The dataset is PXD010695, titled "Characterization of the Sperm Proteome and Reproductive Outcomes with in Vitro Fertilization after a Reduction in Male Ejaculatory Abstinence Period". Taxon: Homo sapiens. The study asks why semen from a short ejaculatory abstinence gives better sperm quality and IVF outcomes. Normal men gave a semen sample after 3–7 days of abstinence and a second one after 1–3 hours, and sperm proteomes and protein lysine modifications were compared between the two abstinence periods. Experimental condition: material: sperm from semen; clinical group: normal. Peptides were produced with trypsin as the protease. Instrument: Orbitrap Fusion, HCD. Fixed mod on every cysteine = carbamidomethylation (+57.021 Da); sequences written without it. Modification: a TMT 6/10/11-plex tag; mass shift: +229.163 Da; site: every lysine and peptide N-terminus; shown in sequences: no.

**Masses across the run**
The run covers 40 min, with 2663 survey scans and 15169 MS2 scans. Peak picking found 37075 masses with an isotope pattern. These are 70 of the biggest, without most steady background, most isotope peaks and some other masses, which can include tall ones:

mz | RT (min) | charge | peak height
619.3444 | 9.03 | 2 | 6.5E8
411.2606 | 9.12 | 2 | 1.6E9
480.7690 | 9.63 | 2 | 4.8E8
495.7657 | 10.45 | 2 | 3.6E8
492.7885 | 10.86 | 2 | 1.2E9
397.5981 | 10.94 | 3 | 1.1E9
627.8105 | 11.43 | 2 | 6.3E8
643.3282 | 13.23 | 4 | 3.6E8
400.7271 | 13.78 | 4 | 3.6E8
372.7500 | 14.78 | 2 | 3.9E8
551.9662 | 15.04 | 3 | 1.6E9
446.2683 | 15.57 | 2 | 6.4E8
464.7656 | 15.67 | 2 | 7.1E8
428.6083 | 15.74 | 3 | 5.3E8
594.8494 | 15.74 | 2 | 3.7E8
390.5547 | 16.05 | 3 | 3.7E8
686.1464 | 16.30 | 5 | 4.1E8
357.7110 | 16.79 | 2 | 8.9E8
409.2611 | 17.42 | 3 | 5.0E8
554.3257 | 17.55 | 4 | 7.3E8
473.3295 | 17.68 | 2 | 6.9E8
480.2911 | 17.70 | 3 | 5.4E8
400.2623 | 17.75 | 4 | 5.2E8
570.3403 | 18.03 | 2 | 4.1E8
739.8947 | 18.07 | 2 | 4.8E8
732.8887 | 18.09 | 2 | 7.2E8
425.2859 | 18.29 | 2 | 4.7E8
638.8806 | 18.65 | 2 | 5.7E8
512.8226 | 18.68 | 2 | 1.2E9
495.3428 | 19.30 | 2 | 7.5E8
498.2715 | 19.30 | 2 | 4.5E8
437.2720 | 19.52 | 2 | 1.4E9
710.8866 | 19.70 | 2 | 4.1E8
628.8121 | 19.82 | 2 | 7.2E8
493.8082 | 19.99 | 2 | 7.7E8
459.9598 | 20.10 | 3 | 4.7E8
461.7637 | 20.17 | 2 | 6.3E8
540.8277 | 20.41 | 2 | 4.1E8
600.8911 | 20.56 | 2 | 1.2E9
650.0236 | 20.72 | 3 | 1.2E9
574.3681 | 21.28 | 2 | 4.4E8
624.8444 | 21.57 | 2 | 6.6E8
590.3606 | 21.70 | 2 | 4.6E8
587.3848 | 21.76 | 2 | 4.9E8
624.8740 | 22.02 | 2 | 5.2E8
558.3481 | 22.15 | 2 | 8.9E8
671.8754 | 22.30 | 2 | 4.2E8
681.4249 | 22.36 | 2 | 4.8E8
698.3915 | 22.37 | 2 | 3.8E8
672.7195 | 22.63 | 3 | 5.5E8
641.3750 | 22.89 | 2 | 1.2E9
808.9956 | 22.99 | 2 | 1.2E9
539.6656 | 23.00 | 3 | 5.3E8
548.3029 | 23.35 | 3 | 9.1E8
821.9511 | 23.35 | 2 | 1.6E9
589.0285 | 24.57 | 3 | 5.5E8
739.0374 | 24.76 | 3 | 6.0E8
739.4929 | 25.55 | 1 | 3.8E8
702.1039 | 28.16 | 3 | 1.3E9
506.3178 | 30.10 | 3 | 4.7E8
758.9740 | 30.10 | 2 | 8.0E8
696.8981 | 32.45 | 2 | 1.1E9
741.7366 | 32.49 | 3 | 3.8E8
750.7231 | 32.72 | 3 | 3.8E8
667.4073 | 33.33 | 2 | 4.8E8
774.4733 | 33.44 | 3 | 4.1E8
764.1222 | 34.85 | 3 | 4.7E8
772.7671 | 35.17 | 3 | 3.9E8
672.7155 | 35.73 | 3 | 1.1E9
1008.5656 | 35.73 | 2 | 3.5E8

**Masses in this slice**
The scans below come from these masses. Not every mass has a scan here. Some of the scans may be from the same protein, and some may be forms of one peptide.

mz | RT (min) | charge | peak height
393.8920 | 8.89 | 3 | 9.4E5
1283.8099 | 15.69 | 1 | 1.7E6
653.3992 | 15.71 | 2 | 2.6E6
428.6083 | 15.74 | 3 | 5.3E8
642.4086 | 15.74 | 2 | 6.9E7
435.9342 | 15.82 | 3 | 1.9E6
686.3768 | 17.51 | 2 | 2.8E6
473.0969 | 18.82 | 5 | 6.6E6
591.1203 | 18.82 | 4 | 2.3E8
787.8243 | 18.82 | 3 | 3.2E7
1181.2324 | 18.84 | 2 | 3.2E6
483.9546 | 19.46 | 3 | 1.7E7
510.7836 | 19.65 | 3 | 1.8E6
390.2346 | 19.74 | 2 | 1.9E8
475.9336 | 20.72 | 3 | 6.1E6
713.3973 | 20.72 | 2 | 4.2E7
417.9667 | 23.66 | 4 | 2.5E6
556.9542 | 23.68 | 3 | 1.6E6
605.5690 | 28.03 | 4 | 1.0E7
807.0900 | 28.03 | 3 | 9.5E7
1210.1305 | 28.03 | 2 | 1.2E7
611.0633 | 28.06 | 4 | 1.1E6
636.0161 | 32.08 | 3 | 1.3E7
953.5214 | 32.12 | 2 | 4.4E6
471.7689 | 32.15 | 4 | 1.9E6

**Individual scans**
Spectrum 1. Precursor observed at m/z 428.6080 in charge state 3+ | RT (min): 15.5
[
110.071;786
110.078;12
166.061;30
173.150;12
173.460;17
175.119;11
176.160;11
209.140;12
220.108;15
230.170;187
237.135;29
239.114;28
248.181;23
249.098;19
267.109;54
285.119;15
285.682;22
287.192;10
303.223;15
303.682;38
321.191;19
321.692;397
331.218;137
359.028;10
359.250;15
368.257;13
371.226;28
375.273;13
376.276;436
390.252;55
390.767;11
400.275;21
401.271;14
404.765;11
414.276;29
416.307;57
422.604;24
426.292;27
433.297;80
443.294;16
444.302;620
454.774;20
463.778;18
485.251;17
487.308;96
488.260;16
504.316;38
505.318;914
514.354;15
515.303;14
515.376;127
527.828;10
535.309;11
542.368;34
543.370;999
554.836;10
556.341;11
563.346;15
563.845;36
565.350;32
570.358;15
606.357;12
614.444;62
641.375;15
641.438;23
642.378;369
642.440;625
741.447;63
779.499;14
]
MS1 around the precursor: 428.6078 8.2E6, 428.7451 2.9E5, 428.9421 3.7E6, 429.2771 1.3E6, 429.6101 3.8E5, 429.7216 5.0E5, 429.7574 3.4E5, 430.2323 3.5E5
Interpreted peaks: 376.276 = y1 +K; 505.318 = y2 +E; 642.378 = y3 +H; 321.692 = y3++; 741.447 = y4 +V; 371.226 = y4++; 331.218 = b1 +T; 444.302 = b2 +L; 543.370 = b3 +V; 642.440 = b4 +V; 779.499 = b5 +H; 390.252 = b5++; 454.774 = b6++ +E; 359.250 = y1-NH3; 487.308 = y2-H2O; 426.292 = b2-H2O; 303.223 = a1; 416.307 = a2; 515.376 = a3; 614.444 = a4; 422.604 = p-H2O+++; 209.140 = internal VH-CO; 237.135 = internal VH; 239.114 = internal HE-CO; 249.098 = internal HE-H2O; 267.109 = internal HE; 110.071 = imm(H); 230.170 = cleaved tag
Peptide call: TLVVHEK
Confidence: very high
Source protein: Superoxide dismutase [Cu-Zn] (SOD1, P00441)

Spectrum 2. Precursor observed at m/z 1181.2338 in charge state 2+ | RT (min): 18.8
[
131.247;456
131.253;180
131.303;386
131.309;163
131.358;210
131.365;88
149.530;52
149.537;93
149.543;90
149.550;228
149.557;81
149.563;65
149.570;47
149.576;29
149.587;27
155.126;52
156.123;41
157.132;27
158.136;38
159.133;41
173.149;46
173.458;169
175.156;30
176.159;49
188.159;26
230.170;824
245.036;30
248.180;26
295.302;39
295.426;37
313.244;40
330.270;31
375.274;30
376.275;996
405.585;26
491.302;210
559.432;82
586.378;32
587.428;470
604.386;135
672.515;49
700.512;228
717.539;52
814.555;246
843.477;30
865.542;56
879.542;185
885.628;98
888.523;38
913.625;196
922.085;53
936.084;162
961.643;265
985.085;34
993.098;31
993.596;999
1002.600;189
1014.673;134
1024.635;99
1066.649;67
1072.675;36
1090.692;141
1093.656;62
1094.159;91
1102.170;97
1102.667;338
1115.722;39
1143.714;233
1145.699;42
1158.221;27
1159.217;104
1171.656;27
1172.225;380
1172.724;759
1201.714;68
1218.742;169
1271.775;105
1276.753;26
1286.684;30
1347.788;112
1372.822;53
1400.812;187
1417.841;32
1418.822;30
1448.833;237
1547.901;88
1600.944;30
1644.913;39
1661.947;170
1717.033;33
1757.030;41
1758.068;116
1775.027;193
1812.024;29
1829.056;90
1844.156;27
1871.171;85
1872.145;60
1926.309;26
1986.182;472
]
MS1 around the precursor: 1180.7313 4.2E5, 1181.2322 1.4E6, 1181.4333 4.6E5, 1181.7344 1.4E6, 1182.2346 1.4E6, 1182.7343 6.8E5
Interpreted peaks: 376.275 = y1 +K; 491.302 = y2 +D; 604.386 = y3 +I; 961.643 = y4 +K; 1090.692 = y5 +E; 1218.742 = y6 +Q; 1347.788 = y7 +E; 1448.833 = y8 +T; 1547.901 = y9 +V; 1661.947 = y10 +N; 1775.027 = y11 +L; 587.428 = b1 +K; 700.512 = b2 +L; 814.555 = b3 +N; 913.625 = b4 +V; 1014.673 = b5 +T; 1143.714 = b6 +E; 1271.775 = b7 +Q; 1400.812 = b8 +E; 1758.068 = b9 +K; 879.542 = b9++; 1871.171 = b10 +I; 936.084 = b10++; 1986.182 = b11 +D; 993.596 = b11++; 586.378 = y3-H2O; 1072.675 = y5-H2O; 1201.714 = y6-NH3; 1644.913 = y10-NH3; 1757.030 = y11-H2O; 985.085 = b11-NH3++; 559.432 = a1; 672.515 = a2; 885.628 = a4; 1115.722 = a6; 1372.822 = a8; 1172.225 = p-H2O++; 1172.724 = p-NH3++; 230.170 = cleaved tag
Peptide call: KLNVTEQEKIDK
Confidence: very high
Source protein: Alpha-enolase (ENO1, P06733)

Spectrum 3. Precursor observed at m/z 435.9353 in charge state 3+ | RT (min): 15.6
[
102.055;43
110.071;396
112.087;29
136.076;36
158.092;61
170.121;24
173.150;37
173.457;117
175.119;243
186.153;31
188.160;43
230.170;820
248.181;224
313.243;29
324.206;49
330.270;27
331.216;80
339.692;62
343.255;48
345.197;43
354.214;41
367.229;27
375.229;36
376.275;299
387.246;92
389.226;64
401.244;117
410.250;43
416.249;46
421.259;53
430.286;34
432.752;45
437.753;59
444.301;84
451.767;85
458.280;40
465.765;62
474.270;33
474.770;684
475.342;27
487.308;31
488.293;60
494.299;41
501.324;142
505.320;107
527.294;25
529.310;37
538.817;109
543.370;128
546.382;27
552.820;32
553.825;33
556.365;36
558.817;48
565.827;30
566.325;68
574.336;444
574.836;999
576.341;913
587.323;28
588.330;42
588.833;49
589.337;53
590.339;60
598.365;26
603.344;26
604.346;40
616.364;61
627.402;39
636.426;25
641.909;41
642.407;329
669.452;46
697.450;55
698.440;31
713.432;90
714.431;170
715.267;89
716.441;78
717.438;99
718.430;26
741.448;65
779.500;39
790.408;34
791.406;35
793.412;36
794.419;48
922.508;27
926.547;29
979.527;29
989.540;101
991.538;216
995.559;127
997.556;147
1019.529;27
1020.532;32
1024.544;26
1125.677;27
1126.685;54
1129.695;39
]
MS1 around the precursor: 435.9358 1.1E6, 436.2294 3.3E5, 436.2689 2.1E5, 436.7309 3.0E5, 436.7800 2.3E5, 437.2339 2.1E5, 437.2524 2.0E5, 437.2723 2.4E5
Interpreted peaks: 376.275 = y1 +K; 488.293 = y6++; 331.216 = b1 +T; 444.301 = b2 +L; 543.370 = b3 +V; 779.500 = b5 +VH; 465.765 = b6++ +E[Cation:Na]; 110.071 = imm(H); 230.170 = cleaved tag
Peptide call: TLVVHEK with a sodium ion in place of a proton (+21.982 Da) (unlocalised)
Confidence: very low
Other contenders: LSVGTNEK [very low]
More than one peptide fits the precursor and some of the fragments.
Source protein: Superoxide dismutase [Cu-Zn] (SOD1, P00441), if the peptide is right

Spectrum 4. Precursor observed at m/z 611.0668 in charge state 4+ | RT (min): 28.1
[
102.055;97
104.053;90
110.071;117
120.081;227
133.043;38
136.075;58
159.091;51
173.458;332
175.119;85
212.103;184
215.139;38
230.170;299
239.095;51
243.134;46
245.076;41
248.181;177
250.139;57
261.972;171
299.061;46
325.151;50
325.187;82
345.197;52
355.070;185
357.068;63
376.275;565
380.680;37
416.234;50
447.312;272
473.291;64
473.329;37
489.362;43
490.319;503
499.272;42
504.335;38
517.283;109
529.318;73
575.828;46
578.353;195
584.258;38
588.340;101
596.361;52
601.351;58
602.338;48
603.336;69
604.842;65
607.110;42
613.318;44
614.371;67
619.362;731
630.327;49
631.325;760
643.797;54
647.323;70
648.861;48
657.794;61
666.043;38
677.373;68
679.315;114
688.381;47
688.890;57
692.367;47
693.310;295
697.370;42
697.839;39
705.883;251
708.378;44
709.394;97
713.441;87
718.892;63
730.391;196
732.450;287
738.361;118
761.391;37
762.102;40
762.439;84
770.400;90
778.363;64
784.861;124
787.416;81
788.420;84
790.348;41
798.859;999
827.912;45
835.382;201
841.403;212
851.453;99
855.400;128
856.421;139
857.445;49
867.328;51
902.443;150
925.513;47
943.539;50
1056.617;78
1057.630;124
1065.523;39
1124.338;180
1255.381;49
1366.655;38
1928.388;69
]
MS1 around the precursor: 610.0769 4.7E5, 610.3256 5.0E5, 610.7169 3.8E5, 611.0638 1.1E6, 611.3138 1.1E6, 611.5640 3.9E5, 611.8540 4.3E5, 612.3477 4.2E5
Interpreted peaks: no ion series assigned
Peptide call: unassigned

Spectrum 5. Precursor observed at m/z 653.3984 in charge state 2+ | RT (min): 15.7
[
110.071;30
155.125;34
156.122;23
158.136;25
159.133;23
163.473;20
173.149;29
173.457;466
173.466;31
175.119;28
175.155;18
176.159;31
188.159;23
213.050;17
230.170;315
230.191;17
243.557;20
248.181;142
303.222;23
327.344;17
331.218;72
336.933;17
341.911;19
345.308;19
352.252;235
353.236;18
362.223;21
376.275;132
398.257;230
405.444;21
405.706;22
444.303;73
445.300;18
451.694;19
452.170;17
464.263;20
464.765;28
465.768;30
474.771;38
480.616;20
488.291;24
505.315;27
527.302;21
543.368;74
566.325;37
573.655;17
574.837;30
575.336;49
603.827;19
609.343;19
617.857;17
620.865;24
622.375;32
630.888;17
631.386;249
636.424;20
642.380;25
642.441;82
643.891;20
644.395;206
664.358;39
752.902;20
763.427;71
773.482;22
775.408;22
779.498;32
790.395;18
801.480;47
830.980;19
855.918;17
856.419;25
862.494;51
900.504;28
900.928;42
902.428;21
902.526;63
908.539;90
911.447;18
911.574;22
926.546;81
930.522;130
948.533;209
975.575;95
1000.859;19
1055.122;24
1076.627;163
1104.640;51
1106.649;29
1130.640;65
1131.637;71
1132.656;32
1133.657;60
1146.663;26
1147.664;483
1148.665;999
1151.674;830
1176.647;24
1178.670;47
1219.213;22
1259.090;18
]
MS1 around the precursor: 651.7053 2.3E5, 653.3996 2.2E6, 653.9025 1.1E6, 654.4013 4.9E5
Compared with scan 1, the neutral mass is about 21.98 Da heavier. Shared peaks include scan 1's b1, b2, b3, b4, b5 and y1. Moved by the same mass, divided by the ion's charge: scan 1's b6++ to 465.768, y2 to 527.302, y3 to 664.358, y4 to 763.427.
Interpreted peaks: 376.275 = y1 +K; 527.302 = y2 +E[Cation:Na]; 664.358 = y3 +H; 763.427 = y4 +V; 862.494 = y5 +V; 975.575 = y6 +L; 488.291 = y6++; 331.218 = b1 +T; 444.303 = b2 +L; 543.368 = b3 +V; 642.441 = b4 +V; 779.498 = b5 +H; 930.522 = b6 +E[Cation:Na]; 465.768 = b6++; 303.222 = a1; 902.526 = a6; 644.395 = p-H2O++; 110.071 = imm(H); 230.170 = cleaved tag
Peptide call: TLVVHEK and a sodium ion in place of a proton (+21.982 Da), position not fixed by the fragments
Confidence: high
Source protein: Superoxide dismutase [Cu-Zn] (SOD1, P00441)

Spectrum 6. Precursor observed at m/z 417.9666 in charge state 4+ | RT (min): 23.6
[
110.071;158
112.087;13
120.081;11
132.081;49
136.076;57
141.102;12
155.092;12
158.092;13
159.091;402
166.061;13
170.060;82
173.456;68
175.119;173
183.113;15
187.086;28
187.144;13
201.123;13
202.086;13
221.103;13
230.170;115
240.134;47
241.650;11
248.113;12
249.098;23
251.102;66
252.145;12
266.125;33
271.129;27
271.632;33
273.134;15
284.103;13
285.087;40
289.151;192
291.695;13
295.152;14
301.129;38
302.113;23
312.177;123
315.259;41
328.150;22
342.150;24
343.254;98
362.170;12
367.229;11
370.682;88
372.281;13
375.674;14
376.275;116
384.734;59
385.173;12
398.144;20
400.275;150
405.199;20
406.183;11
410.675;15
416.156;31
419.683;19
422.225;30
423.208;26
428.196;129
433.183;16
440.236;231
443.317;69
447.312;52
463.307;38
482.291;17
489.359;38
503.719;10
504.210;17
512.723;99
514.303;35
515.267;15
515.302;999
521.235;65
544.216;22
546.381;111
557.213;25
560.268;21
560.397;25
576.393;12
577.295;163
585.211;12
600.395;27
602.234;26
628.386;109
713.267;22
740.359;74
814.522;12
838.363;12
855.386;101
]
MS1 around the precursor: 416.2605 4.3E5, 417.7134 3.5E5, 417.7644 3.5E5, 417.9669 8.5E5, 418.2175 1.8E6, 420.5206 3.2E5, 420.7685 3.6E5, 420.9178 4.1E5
Interpreted peaks: 175.119 = y1 +R; 312.177 = y2 +H; 440.236 = y3 +Q; 577.295 = y4 +H; 289.151 = y4++; 740.359 = y5 +Y; 370.682 = y5++; 855.386 = y6 +D; 428.196 = y6++; 521.235 = y7++ +W; 343.254 = b1 +L; 400.275 = b2 +G; 515.302 = b3 +D; 628.386 = b4 +L; 158.092 = y1-NH3; 295.152 = y2-NH3; 422.225 = y3-H2O; 423.208 = y3-NH3; 560.268 = y4-NH3; 362.170 = y5-NH3++; 838.363 = y6-NH3; 419.683 = y6-NH3++; 512.723 = y7-NH3++; 315.259 = a1; 372.281 = a2; 600.395 = a4; 266.125 = internal HQ; 273.134 = internal YH-CO; 301.129 = internal YH; 302.113 = internal WD; 416.156 = internal DYH; 544.216 = internal DYHQ; 602.234 = internal WDYH; 110.071 = imm(H); 112.087 = imm(R-NH3); 136.076 = imm(Y); 159.091 = imm(W); 230.170 = cleaved tag
Peptide call: LGDLWDYHQHR
Confidence: very high
Source protein: Iron-sulfur cluster assembly factor IBA57, mitochondrial (IBA57, Q5T440)

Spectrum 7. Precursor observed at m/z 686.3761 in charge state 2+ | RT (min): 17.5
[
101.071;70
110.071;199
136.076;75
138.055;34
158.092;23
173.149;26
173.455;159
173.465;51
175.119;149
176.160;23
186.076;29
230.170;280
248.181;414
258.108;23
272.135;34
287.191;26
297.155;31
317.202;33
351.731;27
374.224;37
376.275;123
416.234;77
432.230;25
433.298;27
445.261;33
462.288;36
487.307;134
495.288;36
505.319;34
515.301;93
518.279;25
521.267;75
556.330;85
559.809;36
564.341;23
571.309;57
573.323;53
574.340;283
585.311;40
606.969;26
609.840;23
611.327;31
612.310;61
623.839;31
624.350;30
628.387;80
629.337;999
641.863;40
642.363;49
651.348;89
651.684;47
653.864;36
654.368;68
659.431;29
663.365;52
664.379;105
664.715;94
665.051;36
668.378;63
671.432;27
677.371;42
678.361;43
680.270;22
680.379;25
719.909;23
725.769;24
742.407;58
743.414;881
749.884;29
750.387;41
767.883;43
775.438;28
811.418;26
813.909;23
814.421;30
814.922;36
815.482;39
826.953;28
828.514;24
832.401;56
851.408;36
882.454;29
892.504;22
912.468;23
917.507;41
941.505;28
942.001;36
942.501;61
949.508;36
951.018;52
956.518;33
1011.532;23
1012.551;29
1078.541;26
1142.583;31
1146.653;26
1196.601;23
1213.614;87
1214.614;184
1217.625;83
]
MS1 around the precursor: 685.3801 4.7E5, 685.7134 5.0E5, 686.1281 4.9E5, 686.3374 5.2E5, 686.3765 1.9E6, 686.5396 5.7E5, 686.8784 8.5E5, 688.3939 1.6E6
Interpreted peaks: 175.119 = y1 +R; 629.337 = y6; 956.518 = y9 +VLD; 287.191 = b1 +G; 416.234 = b2 +E; 515.301 = b3 +V; 628.387 = b4 +L; 743.414 = b5 +D; 1012.551 = b8 +PTA; 158.092 = y1-NH3; 272.135 = y2-NH3; 611.327 = y6-H2O; 612.310 = y6-NH3; 487.307 = a3; 677.371 = p-H2O++; 230.170 = cleaved tag
Peptide call: GEVLDPTAANR
Confidence: very high
Source protein: RUS family member 1 (RUSF1, Q96GQ5)

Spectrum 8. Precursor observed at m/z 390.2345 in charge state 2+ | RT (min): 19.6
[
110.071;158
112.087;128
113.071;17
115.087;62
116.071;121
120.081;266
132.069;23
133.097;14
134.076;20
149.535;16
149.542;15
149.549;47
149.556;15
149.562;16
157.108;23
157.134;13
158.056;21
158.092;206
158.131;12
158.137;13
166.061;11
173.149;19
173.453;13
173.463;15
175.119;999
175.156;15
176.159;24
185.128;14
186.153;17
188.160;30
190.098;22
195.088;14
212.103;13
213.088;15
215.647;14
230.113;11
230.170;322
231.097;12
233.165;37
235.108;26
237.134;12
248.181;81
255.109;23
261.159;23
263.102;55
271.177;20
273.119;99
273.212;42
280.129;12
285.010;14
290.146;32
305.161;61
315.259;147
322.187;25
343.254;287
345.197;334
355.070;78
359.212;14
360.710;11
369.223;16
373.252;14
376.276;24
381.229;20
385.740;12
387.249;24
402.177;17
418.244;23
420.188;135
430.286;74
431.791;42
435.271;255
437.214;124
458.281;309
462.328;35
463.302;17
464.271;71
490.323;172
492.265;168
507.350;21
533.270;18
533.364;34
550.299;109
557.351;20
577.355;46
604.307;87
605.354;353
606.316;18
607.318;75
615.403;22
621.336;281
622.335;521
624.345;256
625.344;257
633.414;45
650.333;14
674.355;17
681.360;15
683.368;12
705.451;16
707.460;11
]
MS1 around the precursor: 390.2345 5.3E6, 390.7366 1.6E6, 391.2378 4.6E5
Interpreted peaks: no ion series assigned
Peptide call: no confident match

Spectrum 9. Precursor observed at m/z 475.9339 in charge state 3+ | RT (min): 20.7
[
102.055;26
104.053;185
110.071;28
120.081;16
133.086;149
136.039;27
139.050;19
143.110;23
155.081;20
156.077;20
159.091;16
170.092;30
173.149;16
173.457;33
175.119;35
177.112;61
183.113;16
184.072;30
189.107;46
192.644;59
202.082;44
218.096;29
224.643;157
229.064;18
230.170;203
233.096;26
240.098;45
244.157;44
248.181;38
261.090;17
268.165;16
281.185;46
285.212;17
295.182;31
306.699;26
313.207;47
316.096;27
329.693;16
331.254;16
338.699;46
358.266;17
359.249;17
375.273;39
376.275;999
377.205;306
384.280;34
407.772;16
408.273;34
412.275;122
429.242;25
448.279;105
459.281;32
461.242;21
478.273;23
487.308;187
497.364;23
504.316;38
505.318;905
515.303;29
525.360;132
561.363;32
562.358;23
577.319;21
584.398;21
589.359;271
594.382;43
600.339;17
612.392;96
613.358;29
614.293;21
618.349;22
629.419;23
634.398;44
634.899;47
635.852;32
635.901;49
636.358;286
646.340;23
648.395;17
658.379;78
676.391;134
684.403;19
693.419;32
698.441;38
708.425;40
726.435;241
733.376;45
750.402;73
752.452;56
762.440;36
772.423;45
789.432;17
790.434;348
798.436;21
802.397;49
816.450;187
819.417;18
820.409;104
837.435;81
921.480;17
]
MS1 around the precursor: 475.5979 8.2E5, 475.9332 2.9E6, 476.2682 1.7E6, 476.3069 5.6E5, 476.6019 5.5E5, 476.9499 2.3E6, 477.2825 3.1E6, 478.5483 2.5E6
Interpreted peaks: 376.275 = y1 +K; 505.318 = y2 +E; 636.358 = y3 +M; 750.402 = y4 +N; 837.435 = y5 +S; 377.205 = b1 +M[Oxidation]; 589.359 = b3 +VL; 676.391 = b4 +S; 790.434 = b5 +N; 921.480 = b6 +M; 358.266 = y1-H2O; 359.249 = y1-NH3; 487.308 = y2-H2O; 244.157 = y2-H2O++; 618.349 = y3-H2O; 733.376 = y4-NH3; 819.417 = y5-H2O; 820.409 = y5-NH3; 412.275 = b2-CH4SO; 525.360 = b3-CH4SO; 612.392 = b4-CH4SO; 658.379 = b4-H2O; 726.435 = b5-CH4SO; 772.423 = b5-H2O; 448.279 = a2; 561.363 = a3; 648.395 = a4; 762.440 = a5; 184.072 = internal SN-H2O; 202.082 = internal SN; 233.096 = internal ME-CO; 261.090 = internal ME; 102.055 = imm(E); 104.053 = imm(M); 230.170 = cleaved tag
Peptide call: M[Oxidation]VLSNMEK
Confidence: very high
Source protein: Inositol monophosphatase 1 (IMPA1, P29218)

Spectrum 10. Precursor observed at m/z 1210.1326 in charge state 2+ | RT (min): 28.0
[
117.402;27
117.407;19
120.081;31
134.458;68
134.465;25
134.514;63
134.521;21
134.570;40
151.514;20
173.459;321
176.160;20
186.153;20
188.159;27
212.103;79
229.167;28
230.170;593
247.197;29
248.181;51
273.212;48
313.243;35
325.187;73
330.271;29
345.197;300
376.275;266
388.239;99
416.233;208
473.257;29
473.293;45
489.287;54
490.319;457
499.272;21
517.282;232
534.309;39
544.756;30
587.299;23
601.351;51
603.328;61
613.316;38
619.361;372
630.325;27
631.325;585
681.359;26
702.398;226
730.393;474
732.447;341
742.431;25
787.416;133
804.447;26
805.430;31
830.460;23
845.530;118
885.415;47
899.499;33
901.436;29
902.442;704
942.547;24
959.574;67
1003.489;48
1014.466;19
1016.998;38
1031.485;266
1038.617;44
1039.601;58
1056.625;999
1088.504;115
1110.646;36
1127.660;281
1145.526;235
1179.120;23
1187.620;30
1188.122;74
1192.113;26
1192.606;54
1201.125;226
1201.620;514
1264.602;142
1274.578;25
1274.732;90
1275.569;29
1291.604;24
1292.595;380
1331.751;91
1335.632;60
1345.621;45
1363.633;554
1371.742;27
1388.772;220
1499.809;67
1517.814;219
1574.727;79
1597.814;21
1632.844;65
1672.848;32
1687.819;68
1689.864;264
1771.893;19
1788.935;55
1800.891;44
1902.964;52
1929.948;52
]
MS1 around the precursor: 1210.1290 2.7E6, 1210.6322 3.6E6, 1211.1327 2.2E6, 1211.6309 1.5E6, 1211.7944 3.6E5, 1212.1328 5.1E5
Interpreted peaks: 376.275 = y1 +K; 490.319 = y2 +N; 619.361 = y3 +E; 732.447 = y4 +L; 845.530 = y5 +I; 959.574 = y6 +N; 1056.625 = y7 +P; 1127.660 = y8 +A; 1274.732 = y9 +F; 1331.751 = y10 +G; 1388.772 = y11 +G; 1517.814 = y12 +E; 1632.844 = y13 +D; 1689.864 = y14 +G; 1788.935 = y15 +V; 1902.964 = y16 +N; 345.197 = b1 +D; 416.233 = b2 +A; 517.282 = b3 +T; 631.325 = b4 +N; 730.393 = b5 +V; 787.416 = b6 +G; 902.442 = b7 +D; 1031.485 = b8 +E; 1088.504 = b9 +G; 1145.526 = b10 +G; 1292.595 = b11 +F; 1363.633 = b12 +A; 1574.727 = b14 +PN; 1687.819 = b15 +I; 1800.891 = b16 +L; 1929.948 = b17 +E; 473.293 = y2-NH3; 601.351 = y3-H2O; 942.547 = y6-NH3; 1038.617 = y7-H2O; 1039.601 = y7-NH3; 1371.742 = y11-NH3; 1499.809 = y12-H2O; 1672.848 = y14-NH3; 1771.893 = y15-NH3; 499.272 = b3-H2O; 613.316 = b4-H2O; 885.415 = b7-NH3; 1014.466 = b8-NH3; 1274.578 = b11-H2O; 1275.569 = b11-NH3; 1345.621 = b12-H2O; 388.239 = a2; 489.287 = a3; 603.328 = a4; 702.398 = a5; 1003.489 = a8; 1264.602 = a11; 1335.632 = a12; 1201.125 = p-H2O++; 1201.620 = p-NH3++; 212.103 = internal PN; 325.187 = internal PNI; 681.359 = internal PNILEN; 120.081 = imm(F); 230.170 = cleaved tag
Peptide call: DATNVGDEGGFAPNILENK
Confidence: very high
Source protein: Alpha-enolase (ENO1, P06733)

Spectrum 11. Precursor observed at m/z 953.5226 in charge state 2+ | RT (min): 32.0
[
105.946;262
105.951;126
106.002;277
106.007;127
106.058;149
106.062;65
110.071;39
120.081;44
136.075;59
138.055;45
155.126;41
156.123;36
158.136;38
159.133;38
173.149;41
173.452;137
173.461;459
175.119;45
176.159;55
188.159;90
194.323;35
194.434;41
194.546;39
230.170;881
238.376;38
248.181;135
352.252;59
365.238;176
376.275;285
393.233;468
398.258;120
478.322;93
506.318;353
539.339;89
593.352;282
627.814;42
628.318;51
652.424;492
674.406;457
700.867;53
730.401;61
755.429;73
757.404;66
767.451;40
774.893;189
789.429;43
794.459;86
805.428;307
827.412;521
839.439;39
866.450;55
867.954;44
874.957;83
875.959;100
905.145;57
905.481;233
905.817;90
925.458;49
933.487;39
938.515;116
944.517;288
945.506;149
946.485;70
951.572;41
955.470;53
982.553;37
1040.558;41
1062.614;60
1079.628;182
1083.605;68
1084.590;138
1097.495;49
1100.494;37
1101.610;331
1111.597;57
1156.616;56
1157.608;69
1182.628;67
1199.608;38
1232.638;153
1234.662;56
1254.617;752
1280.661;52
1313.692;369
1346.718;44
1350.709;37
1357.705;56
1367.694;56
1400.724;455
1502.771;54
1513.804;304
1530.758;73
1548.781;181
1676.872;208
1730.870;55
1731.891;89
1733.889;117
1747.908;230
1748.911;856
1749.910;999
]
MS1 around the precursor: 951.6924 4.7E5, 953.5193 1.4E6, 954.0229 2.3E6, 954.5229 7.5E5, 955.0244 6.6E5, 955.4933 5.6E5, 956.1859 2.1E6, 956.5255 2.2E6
Interpreted peaks: 376.275 = y1 +K; 539.339 = y2 +Y; 652.424 = y3 +L; 789.429 = y4 +D[Cation:Na]; 1101.610 = y7 +QLA; 1313.692 = y9 +PD; 1400.724 = y10 +S; 700.867 = y10++; 1513.804 = y11 +I; 757.404 = y11++; 393.233 = b1 +Y; 506.318 = b2 +I; 593.352 = b3 +S; 805.428 = b5 +PD; 933.487 = b6 +Q; 1254.617 = b9 +LAD[Cation:Na]; 1367.694 = b10 +L; 1530.758 = b11 +Y; 1083.605 = y7-H2O; 1084.590 = y7-NH3; 1199.608 = y8-NH3; 365.238 = a1; 478.322 = a2; 1502.771 = a11; 944.517 = p-H2O++; 136.075 = imm(Y); 230.170 = cleaved tag
Peptide call: YISPDQLADLYK and a sodium ion in place of a proton (+21.982 Da), position not fixed by the fragments
Confidence: high
Source protein: Alpha-enolase (ENO1, P06733)

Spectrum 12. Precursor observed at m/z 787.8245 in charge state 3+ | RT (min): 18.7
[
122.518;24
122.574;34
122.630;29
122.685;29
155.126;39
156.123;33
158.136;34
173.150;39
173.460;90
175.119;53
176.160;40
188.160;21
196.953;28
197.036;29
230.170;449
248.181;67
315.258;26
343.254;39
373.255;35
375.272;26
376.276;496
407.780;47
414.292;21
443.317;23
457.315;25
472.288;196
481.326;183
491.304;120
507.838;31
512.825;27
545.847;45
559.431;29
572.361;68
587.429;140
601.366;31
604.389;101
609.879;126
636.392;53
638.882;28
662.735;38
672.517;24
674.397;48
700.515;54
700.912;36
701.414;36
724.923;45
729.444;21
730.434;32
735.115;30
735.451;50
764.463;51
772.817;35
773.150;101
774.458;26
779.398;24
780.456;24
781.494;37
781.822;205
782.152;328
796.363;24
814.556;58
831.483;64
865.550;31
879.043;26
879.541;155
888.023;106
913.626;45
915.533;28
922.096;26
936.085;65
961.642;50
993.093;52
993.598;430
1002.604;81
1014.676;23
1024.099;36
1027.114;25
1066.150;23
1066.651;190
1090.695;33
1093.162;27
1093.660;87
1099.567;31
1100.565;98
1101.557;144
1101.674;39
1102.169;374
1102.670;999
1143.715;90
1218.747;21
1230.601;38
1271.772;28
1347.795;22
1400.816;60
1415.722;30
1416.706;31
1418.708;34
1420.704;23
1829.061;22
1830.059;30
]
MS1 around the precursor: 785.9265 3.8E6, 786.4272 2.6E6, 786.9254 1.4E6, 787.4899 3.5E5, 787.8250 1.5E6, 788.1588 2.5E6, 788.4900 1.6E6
The same neutral mass as scan 2, at another charge and at about the same time. The peaks in common include that scan's b11++, y1, y2, y3, y4, y5, y6 and y7.
Interpreted peaks: 376.276 = y1 +K; 491.304 = y2 +D; 604.389 = y3 +I; 961.642 = y4 +K; 481.326 = y4++; 1090.695 = y5 +E; 545.847 = y5++; 1218.747 = y6 +Q; 609.879 = y6++; 1347.795 = y7 +E; 674.397 = y7++; 724.923 = y8++ +T; 774.458 = y9++ +V; 831.483 = y10++ +N; 888.023 = y11++ +L; 587.429 = b1 +K; 700.515 = b2 +L; 814.556 = b3 +N; 407.780 = b3++; 913.626 = b4 +V; 457.315 = b4++; 1014.676 = b5 +T; 507.838 = b5++; 1143.715 = b6 +E; 572.361 = b6++; 1271.772 = b7 +Q; 636.392 = b7++; 1400.816 = b8 +E; 700.912 = b8++; 879.541 = b9++ +K; 936.085 = b10++ +I; 993.598 = b11++ +D; 601.366 = y6-NH3++; 559.431 = a1; 672.517 = a2; 781.822 = p-H2O+++; 782.152 = p-NH3+++; 230.170 = cleaved tag; 701.414 = b8++ iso1
Peptide call: KLNVTEQEKIDK
Confidence: very high
Source protein: Alpha-enolase (ENO1, P06733)

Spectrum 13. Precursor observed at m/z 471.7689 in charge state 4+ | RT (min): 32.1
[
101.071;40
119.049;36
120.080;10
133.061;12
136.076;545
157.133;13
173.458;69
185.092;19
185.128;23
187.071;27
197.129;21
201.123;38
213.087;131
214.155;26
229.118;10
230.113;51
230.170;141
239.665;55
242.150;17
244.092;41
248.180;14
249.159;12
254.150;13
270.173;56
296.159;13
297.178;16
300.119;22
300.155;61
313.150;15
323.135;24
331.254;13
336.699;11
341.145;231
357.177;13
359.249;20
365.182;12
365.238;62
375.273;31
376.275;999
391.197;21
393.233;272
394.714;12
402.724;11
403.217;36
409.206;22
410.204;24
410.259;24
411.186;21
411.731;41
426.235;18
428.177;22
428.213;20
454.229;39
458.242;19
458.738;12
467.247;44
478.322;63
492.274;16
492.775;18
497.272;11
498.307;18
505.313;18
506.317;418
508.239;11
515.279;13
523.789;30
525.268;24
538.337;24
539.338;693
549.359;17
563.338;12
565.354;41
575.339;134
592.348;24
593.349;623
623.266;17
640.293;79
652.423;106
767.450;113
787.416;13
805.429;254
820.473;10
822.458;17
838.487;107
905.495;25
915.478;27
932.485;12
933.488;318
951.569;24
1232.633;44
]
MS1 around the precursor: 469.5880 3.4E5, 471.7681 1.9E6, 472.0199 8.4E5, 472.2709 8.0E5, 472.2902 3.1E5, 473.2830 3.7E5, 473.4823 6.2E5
Relative to scan 11, this peptide measures about 21.98 Da lighter. Shared peaks include scan 11's b1, b2, b3, b5, b6, y1, y2 and y3. Moved by the same mass: scan 11's b9 to 1232.633, y4 to 767.450.
Interpreted peaks: 376.275 = y1 +K; 539.338 = y2 +Y; 270.173 = y2++; 652.423 = y3 +L; 767.450 = y4 +D; 838.487 = y5 +A; 951.569 = y6 +L; 393.233 = b1 +Y; 506.317 = b2 +I; 593.349 = b3 +S; 805.429 = b5 +PD; 933.488 = b6 +Q; 1232.633 = b9 +LAD; 359.249 = y1-NH3; 820.473 = y5-H2O; 575.339 = b3-H2O; 787.416 = b5-H2O; 915.478 = b6-H2O; 365.238 = a1; 478.322 = a2; 565.354 = a3; 905.495 = a6; 157.133 = internal LA-CO; 185.092 = internal SP; 185.128 = internal LA; 187.071 = internal AD; 201.123 = internal IS; 213.087 = internal PD; 214.155 = internal QL-CO; 229.118 = internal DL; 242.150 = internal QL; 244.092 = internal DQ; 300.119 = internal SPD; 300.155 = internal LAD; 341.145 = internal PDQ; 357.177 = internal DQL; 428.177 = internal SPDQ; 428.213 = internal DQLA; 454.229 = internal PDQL; 525.268 = internal PDQLA; 640.293 = internal PDQLAD; 101.071 = imm(Q); 136.076 = imm(Y); 230.170 = cleaved tag
Peptide call: YISPDQLADLYK
Confidence: very high
Source protein: Alpha-enolase (ENO1, P06733)

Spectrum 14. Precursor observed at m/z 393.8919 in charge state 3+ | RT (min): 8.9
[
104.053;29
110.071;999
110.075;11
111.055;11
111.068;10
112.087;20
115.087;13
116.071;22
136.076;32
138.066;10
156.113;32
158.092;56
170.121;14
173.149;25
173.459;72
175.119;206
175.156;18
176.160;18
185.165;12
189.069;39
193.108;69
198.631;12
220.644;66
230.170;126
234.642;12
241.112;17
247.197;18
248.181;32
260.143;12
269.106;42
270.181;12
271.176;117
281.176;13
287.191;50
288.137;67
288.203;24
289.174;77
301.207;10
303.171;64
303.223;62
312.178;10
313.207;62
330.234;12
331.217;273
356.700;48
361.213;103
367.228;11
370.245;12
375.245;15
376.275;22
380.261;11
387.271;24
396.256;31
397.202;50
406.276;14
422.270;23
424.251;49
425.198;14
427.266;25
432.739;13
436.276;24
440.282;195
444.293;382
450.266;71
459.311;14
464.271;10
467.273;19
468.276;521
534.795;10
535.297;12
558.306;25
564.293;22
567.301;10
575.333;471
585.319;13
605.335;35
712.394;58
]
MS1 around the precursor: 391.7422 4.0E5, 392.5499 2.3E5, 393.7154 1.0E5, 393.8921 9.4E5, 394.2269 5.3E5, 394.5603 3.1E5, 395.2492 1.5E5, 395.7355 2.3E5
Interpreted peaks: 175.119 = y1 +R; 288.203 = y2 +I; 387.271 = y3 +V; 444.293 = y4 +G; 575.333 = y5 +M; 712.394 = y6 +H; 356.700 = y6++; 331.217 = b1 +T; 468.276 = b2 +H; 234.642 = b2++; 605.335 = b3 +H; 303.171 = b3++; 397.202 = b5++ +MG; 158.092 = y1-NH3; 271.176 = y2-NH3; 370.245 = y3-NH3; 427.266 = y4-NH3; 558.306 = y5-NH3; 450.266 = b2-H2O; 303.223 = a1; 440.282 = a2; 189.069 = internal MG; 241.112 = internal HM-CO; 269.106 = internal HM; 270.181 = internal GVI; 288.137 = internal MGV; 425.198 = internal HMGV; 104.053 = imm(M); 110.071 = imm(H); 112.087 = imm(R-NH3); 230.170 = cleaved tag
Peptide call: THHMGVIR
Confidence: very high
Source protein: Iron-sulfur cluster assembly factor IBA57, mitochondrial (IBA57, Q5T440)

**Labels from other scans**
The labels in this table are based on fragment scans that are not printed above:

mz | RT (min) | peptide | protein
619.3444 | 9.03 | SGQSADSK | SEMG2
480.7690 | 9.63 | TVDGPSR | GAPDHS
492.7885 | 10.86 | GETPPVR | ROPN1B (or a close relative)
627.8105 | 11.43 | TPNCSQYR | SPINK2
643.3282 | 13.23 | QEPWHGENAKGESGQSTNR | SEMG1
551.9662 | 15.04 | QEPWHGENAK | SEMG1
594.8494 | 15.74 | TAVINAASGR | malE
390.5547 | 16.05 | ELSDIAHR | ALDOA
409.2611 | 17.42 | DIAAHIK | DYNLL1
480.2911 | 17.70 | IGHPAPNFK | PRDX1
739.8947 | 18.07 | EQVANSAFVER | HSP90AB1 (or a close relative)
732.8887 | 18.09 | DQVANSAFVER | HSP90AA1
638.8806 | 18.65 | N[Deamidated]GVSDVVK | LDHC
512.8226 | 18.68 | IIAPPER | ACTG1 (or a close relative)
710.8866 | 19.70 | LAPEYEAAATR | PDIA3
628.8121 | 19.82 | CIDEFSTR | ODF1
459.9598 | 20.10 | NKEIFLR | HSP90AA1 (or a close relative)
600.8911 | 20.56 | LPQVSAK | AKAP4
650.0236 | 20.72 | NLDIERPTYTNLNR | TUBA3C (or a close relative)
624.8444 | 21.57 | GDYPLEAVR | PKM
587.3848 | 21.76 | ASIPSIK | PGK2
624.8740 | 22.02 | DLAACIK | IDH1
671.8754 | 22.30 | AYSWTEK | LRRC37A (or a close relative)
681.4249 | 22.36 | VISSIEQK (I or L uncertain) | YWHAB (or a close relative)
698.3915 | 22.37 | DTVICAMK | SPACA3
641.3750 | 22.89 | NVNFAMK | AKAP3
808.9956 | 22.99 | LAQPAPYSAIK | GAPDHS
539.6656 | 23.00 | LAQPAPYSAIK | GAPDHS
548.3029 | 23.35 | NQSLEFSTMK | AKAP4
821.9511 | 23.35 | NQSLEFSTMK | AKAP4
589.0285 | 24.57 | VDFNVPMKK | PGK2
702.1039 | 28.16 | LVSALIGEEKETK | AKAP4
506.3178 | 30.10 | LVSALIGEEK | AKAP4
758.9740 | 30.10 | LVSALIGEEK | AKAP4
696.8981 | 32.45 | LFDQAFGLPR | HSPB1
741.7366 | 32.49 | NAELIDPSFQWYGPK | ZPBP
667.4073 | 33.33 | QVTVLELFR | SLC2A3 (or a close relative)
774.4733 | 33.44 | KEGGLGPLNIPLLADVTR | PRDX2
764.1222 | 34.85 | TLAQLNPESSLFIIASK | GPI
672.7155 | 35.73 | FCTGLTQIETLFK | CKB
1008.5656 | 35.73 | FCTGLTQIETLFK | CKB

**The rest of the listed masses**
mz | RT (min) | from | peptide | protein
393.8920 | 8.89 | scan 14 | THHMGVIR | IBA57
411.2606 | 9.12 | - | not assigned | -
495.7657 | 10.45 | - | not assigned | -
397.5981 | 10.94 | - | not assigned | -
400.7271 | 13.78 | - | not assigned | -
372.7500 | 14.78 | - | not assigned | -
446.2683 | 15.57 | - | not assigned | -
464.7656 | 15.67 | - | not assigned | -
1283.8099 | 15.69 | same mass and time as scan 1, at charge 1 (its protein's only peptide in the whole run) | TLVVHEK | SOD1 (rests on one peptide)
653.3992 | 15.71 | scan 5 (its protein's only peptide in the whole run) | TLVVHEK plus a sodium ion in place of a proton (+21.982 Da), site not determined | SOD1 (rests on one peptide)
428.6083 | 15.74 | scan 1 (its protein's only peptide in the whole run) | TLVVHEK | SOD1 (rests on one peptide)
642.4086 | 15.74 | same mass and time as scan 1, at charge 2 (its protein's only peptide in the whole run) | TLVVHEK | SOD1 (rests on one peptide)
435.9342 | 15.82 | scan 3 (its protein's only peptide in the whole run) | TLVVHEK with a sodium ion in place of a proton (+21.982 Da) (unlocalised) (only a guess) | SOD1, if the peptide is right (rests on one peptide)
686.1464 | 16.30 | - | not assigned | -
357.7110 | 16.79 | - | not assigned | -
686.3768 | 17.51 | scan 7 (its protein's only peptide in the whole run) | GEVLDPTAANR | RUSF1 (rests on one peptide)
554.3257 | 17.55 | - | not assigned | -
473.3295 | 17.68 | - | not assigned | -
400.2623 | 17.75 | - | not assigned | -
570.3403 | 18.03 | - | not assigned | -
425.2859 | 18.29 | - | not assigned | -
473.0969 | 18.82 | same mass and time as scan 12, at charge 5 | KLNVTEQEKIDK | ENO1
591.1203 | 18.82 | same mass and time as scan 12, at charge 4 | KLNVTEQEKIDK | ENO1
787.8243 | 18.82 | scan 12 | KLNVTEQEKIDK | ENO1
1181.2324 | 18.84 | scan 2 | KLNVTEQEKIDK | ENO1
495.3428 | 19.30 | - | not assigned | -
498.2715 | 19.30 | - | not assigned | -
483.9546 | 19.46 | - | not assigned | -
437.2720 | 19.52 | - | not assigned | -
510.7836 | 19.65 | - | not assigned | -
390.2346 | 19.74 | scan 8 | not assigned | -
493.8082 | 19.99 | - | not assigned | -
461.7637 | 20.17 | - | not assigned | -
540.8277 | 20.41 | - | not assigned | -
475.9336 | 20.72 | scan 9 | M[Oxidation]VLSNMEK | IMPA1
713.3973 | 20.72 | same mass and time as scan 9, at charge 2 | M[Oxidation]VLSNMEK | IMPA1
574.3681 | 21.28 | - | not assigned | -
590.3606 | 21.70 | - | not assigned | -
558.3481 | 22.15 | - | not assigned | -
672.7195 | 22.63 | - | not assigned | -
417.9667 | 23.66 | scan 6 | LGDLWDYHQHR | IBA57
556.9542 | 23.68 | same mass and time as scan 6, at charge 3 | LGDLWDYHQHR | IBA57
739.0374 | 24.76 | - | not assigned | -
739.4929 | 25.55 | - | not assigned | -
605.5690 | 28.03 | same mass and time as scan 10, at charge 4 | DATNVGDEGGFAPNILENK | ENO1
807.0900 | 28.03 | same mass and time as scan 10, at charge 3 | DATNVGDEGGFAPNILENK | ENO1
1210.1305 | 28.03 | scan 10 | DATNVGDEGGFAPNILENK | ENO1
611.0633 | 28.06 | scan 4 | not assigned | -
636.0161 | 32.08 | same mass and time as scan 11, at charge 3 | YISPDQLADLYK with a sodium ion in place of a proton (+21.982 Da) (unlocalised) | ENO1
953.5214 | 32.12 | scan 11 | YISPDQLADLYK plus a sodium ion in place of a proton (+21.982 Da), site not determined | ENO1
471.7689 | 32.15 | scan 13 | YISPDQLADLYK | ENO1
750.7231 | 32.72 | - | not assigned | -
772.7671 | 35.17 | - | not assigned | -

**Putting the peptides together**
- Scans 2, 10, 11, 12 and 13: 3 peptides of Alpha-enolase (ENO1, P06733). These scans cover residues 81-92, 203-221 and 270-281 of its 434 residues.
- Scans 6 and 14: 2 peptides of Iron-sulfur cluster assembly factor IBA57, mitochondrial (IBA57, Q5T440). These scans cover residues 213-223 and 269-276 of its 356 residues.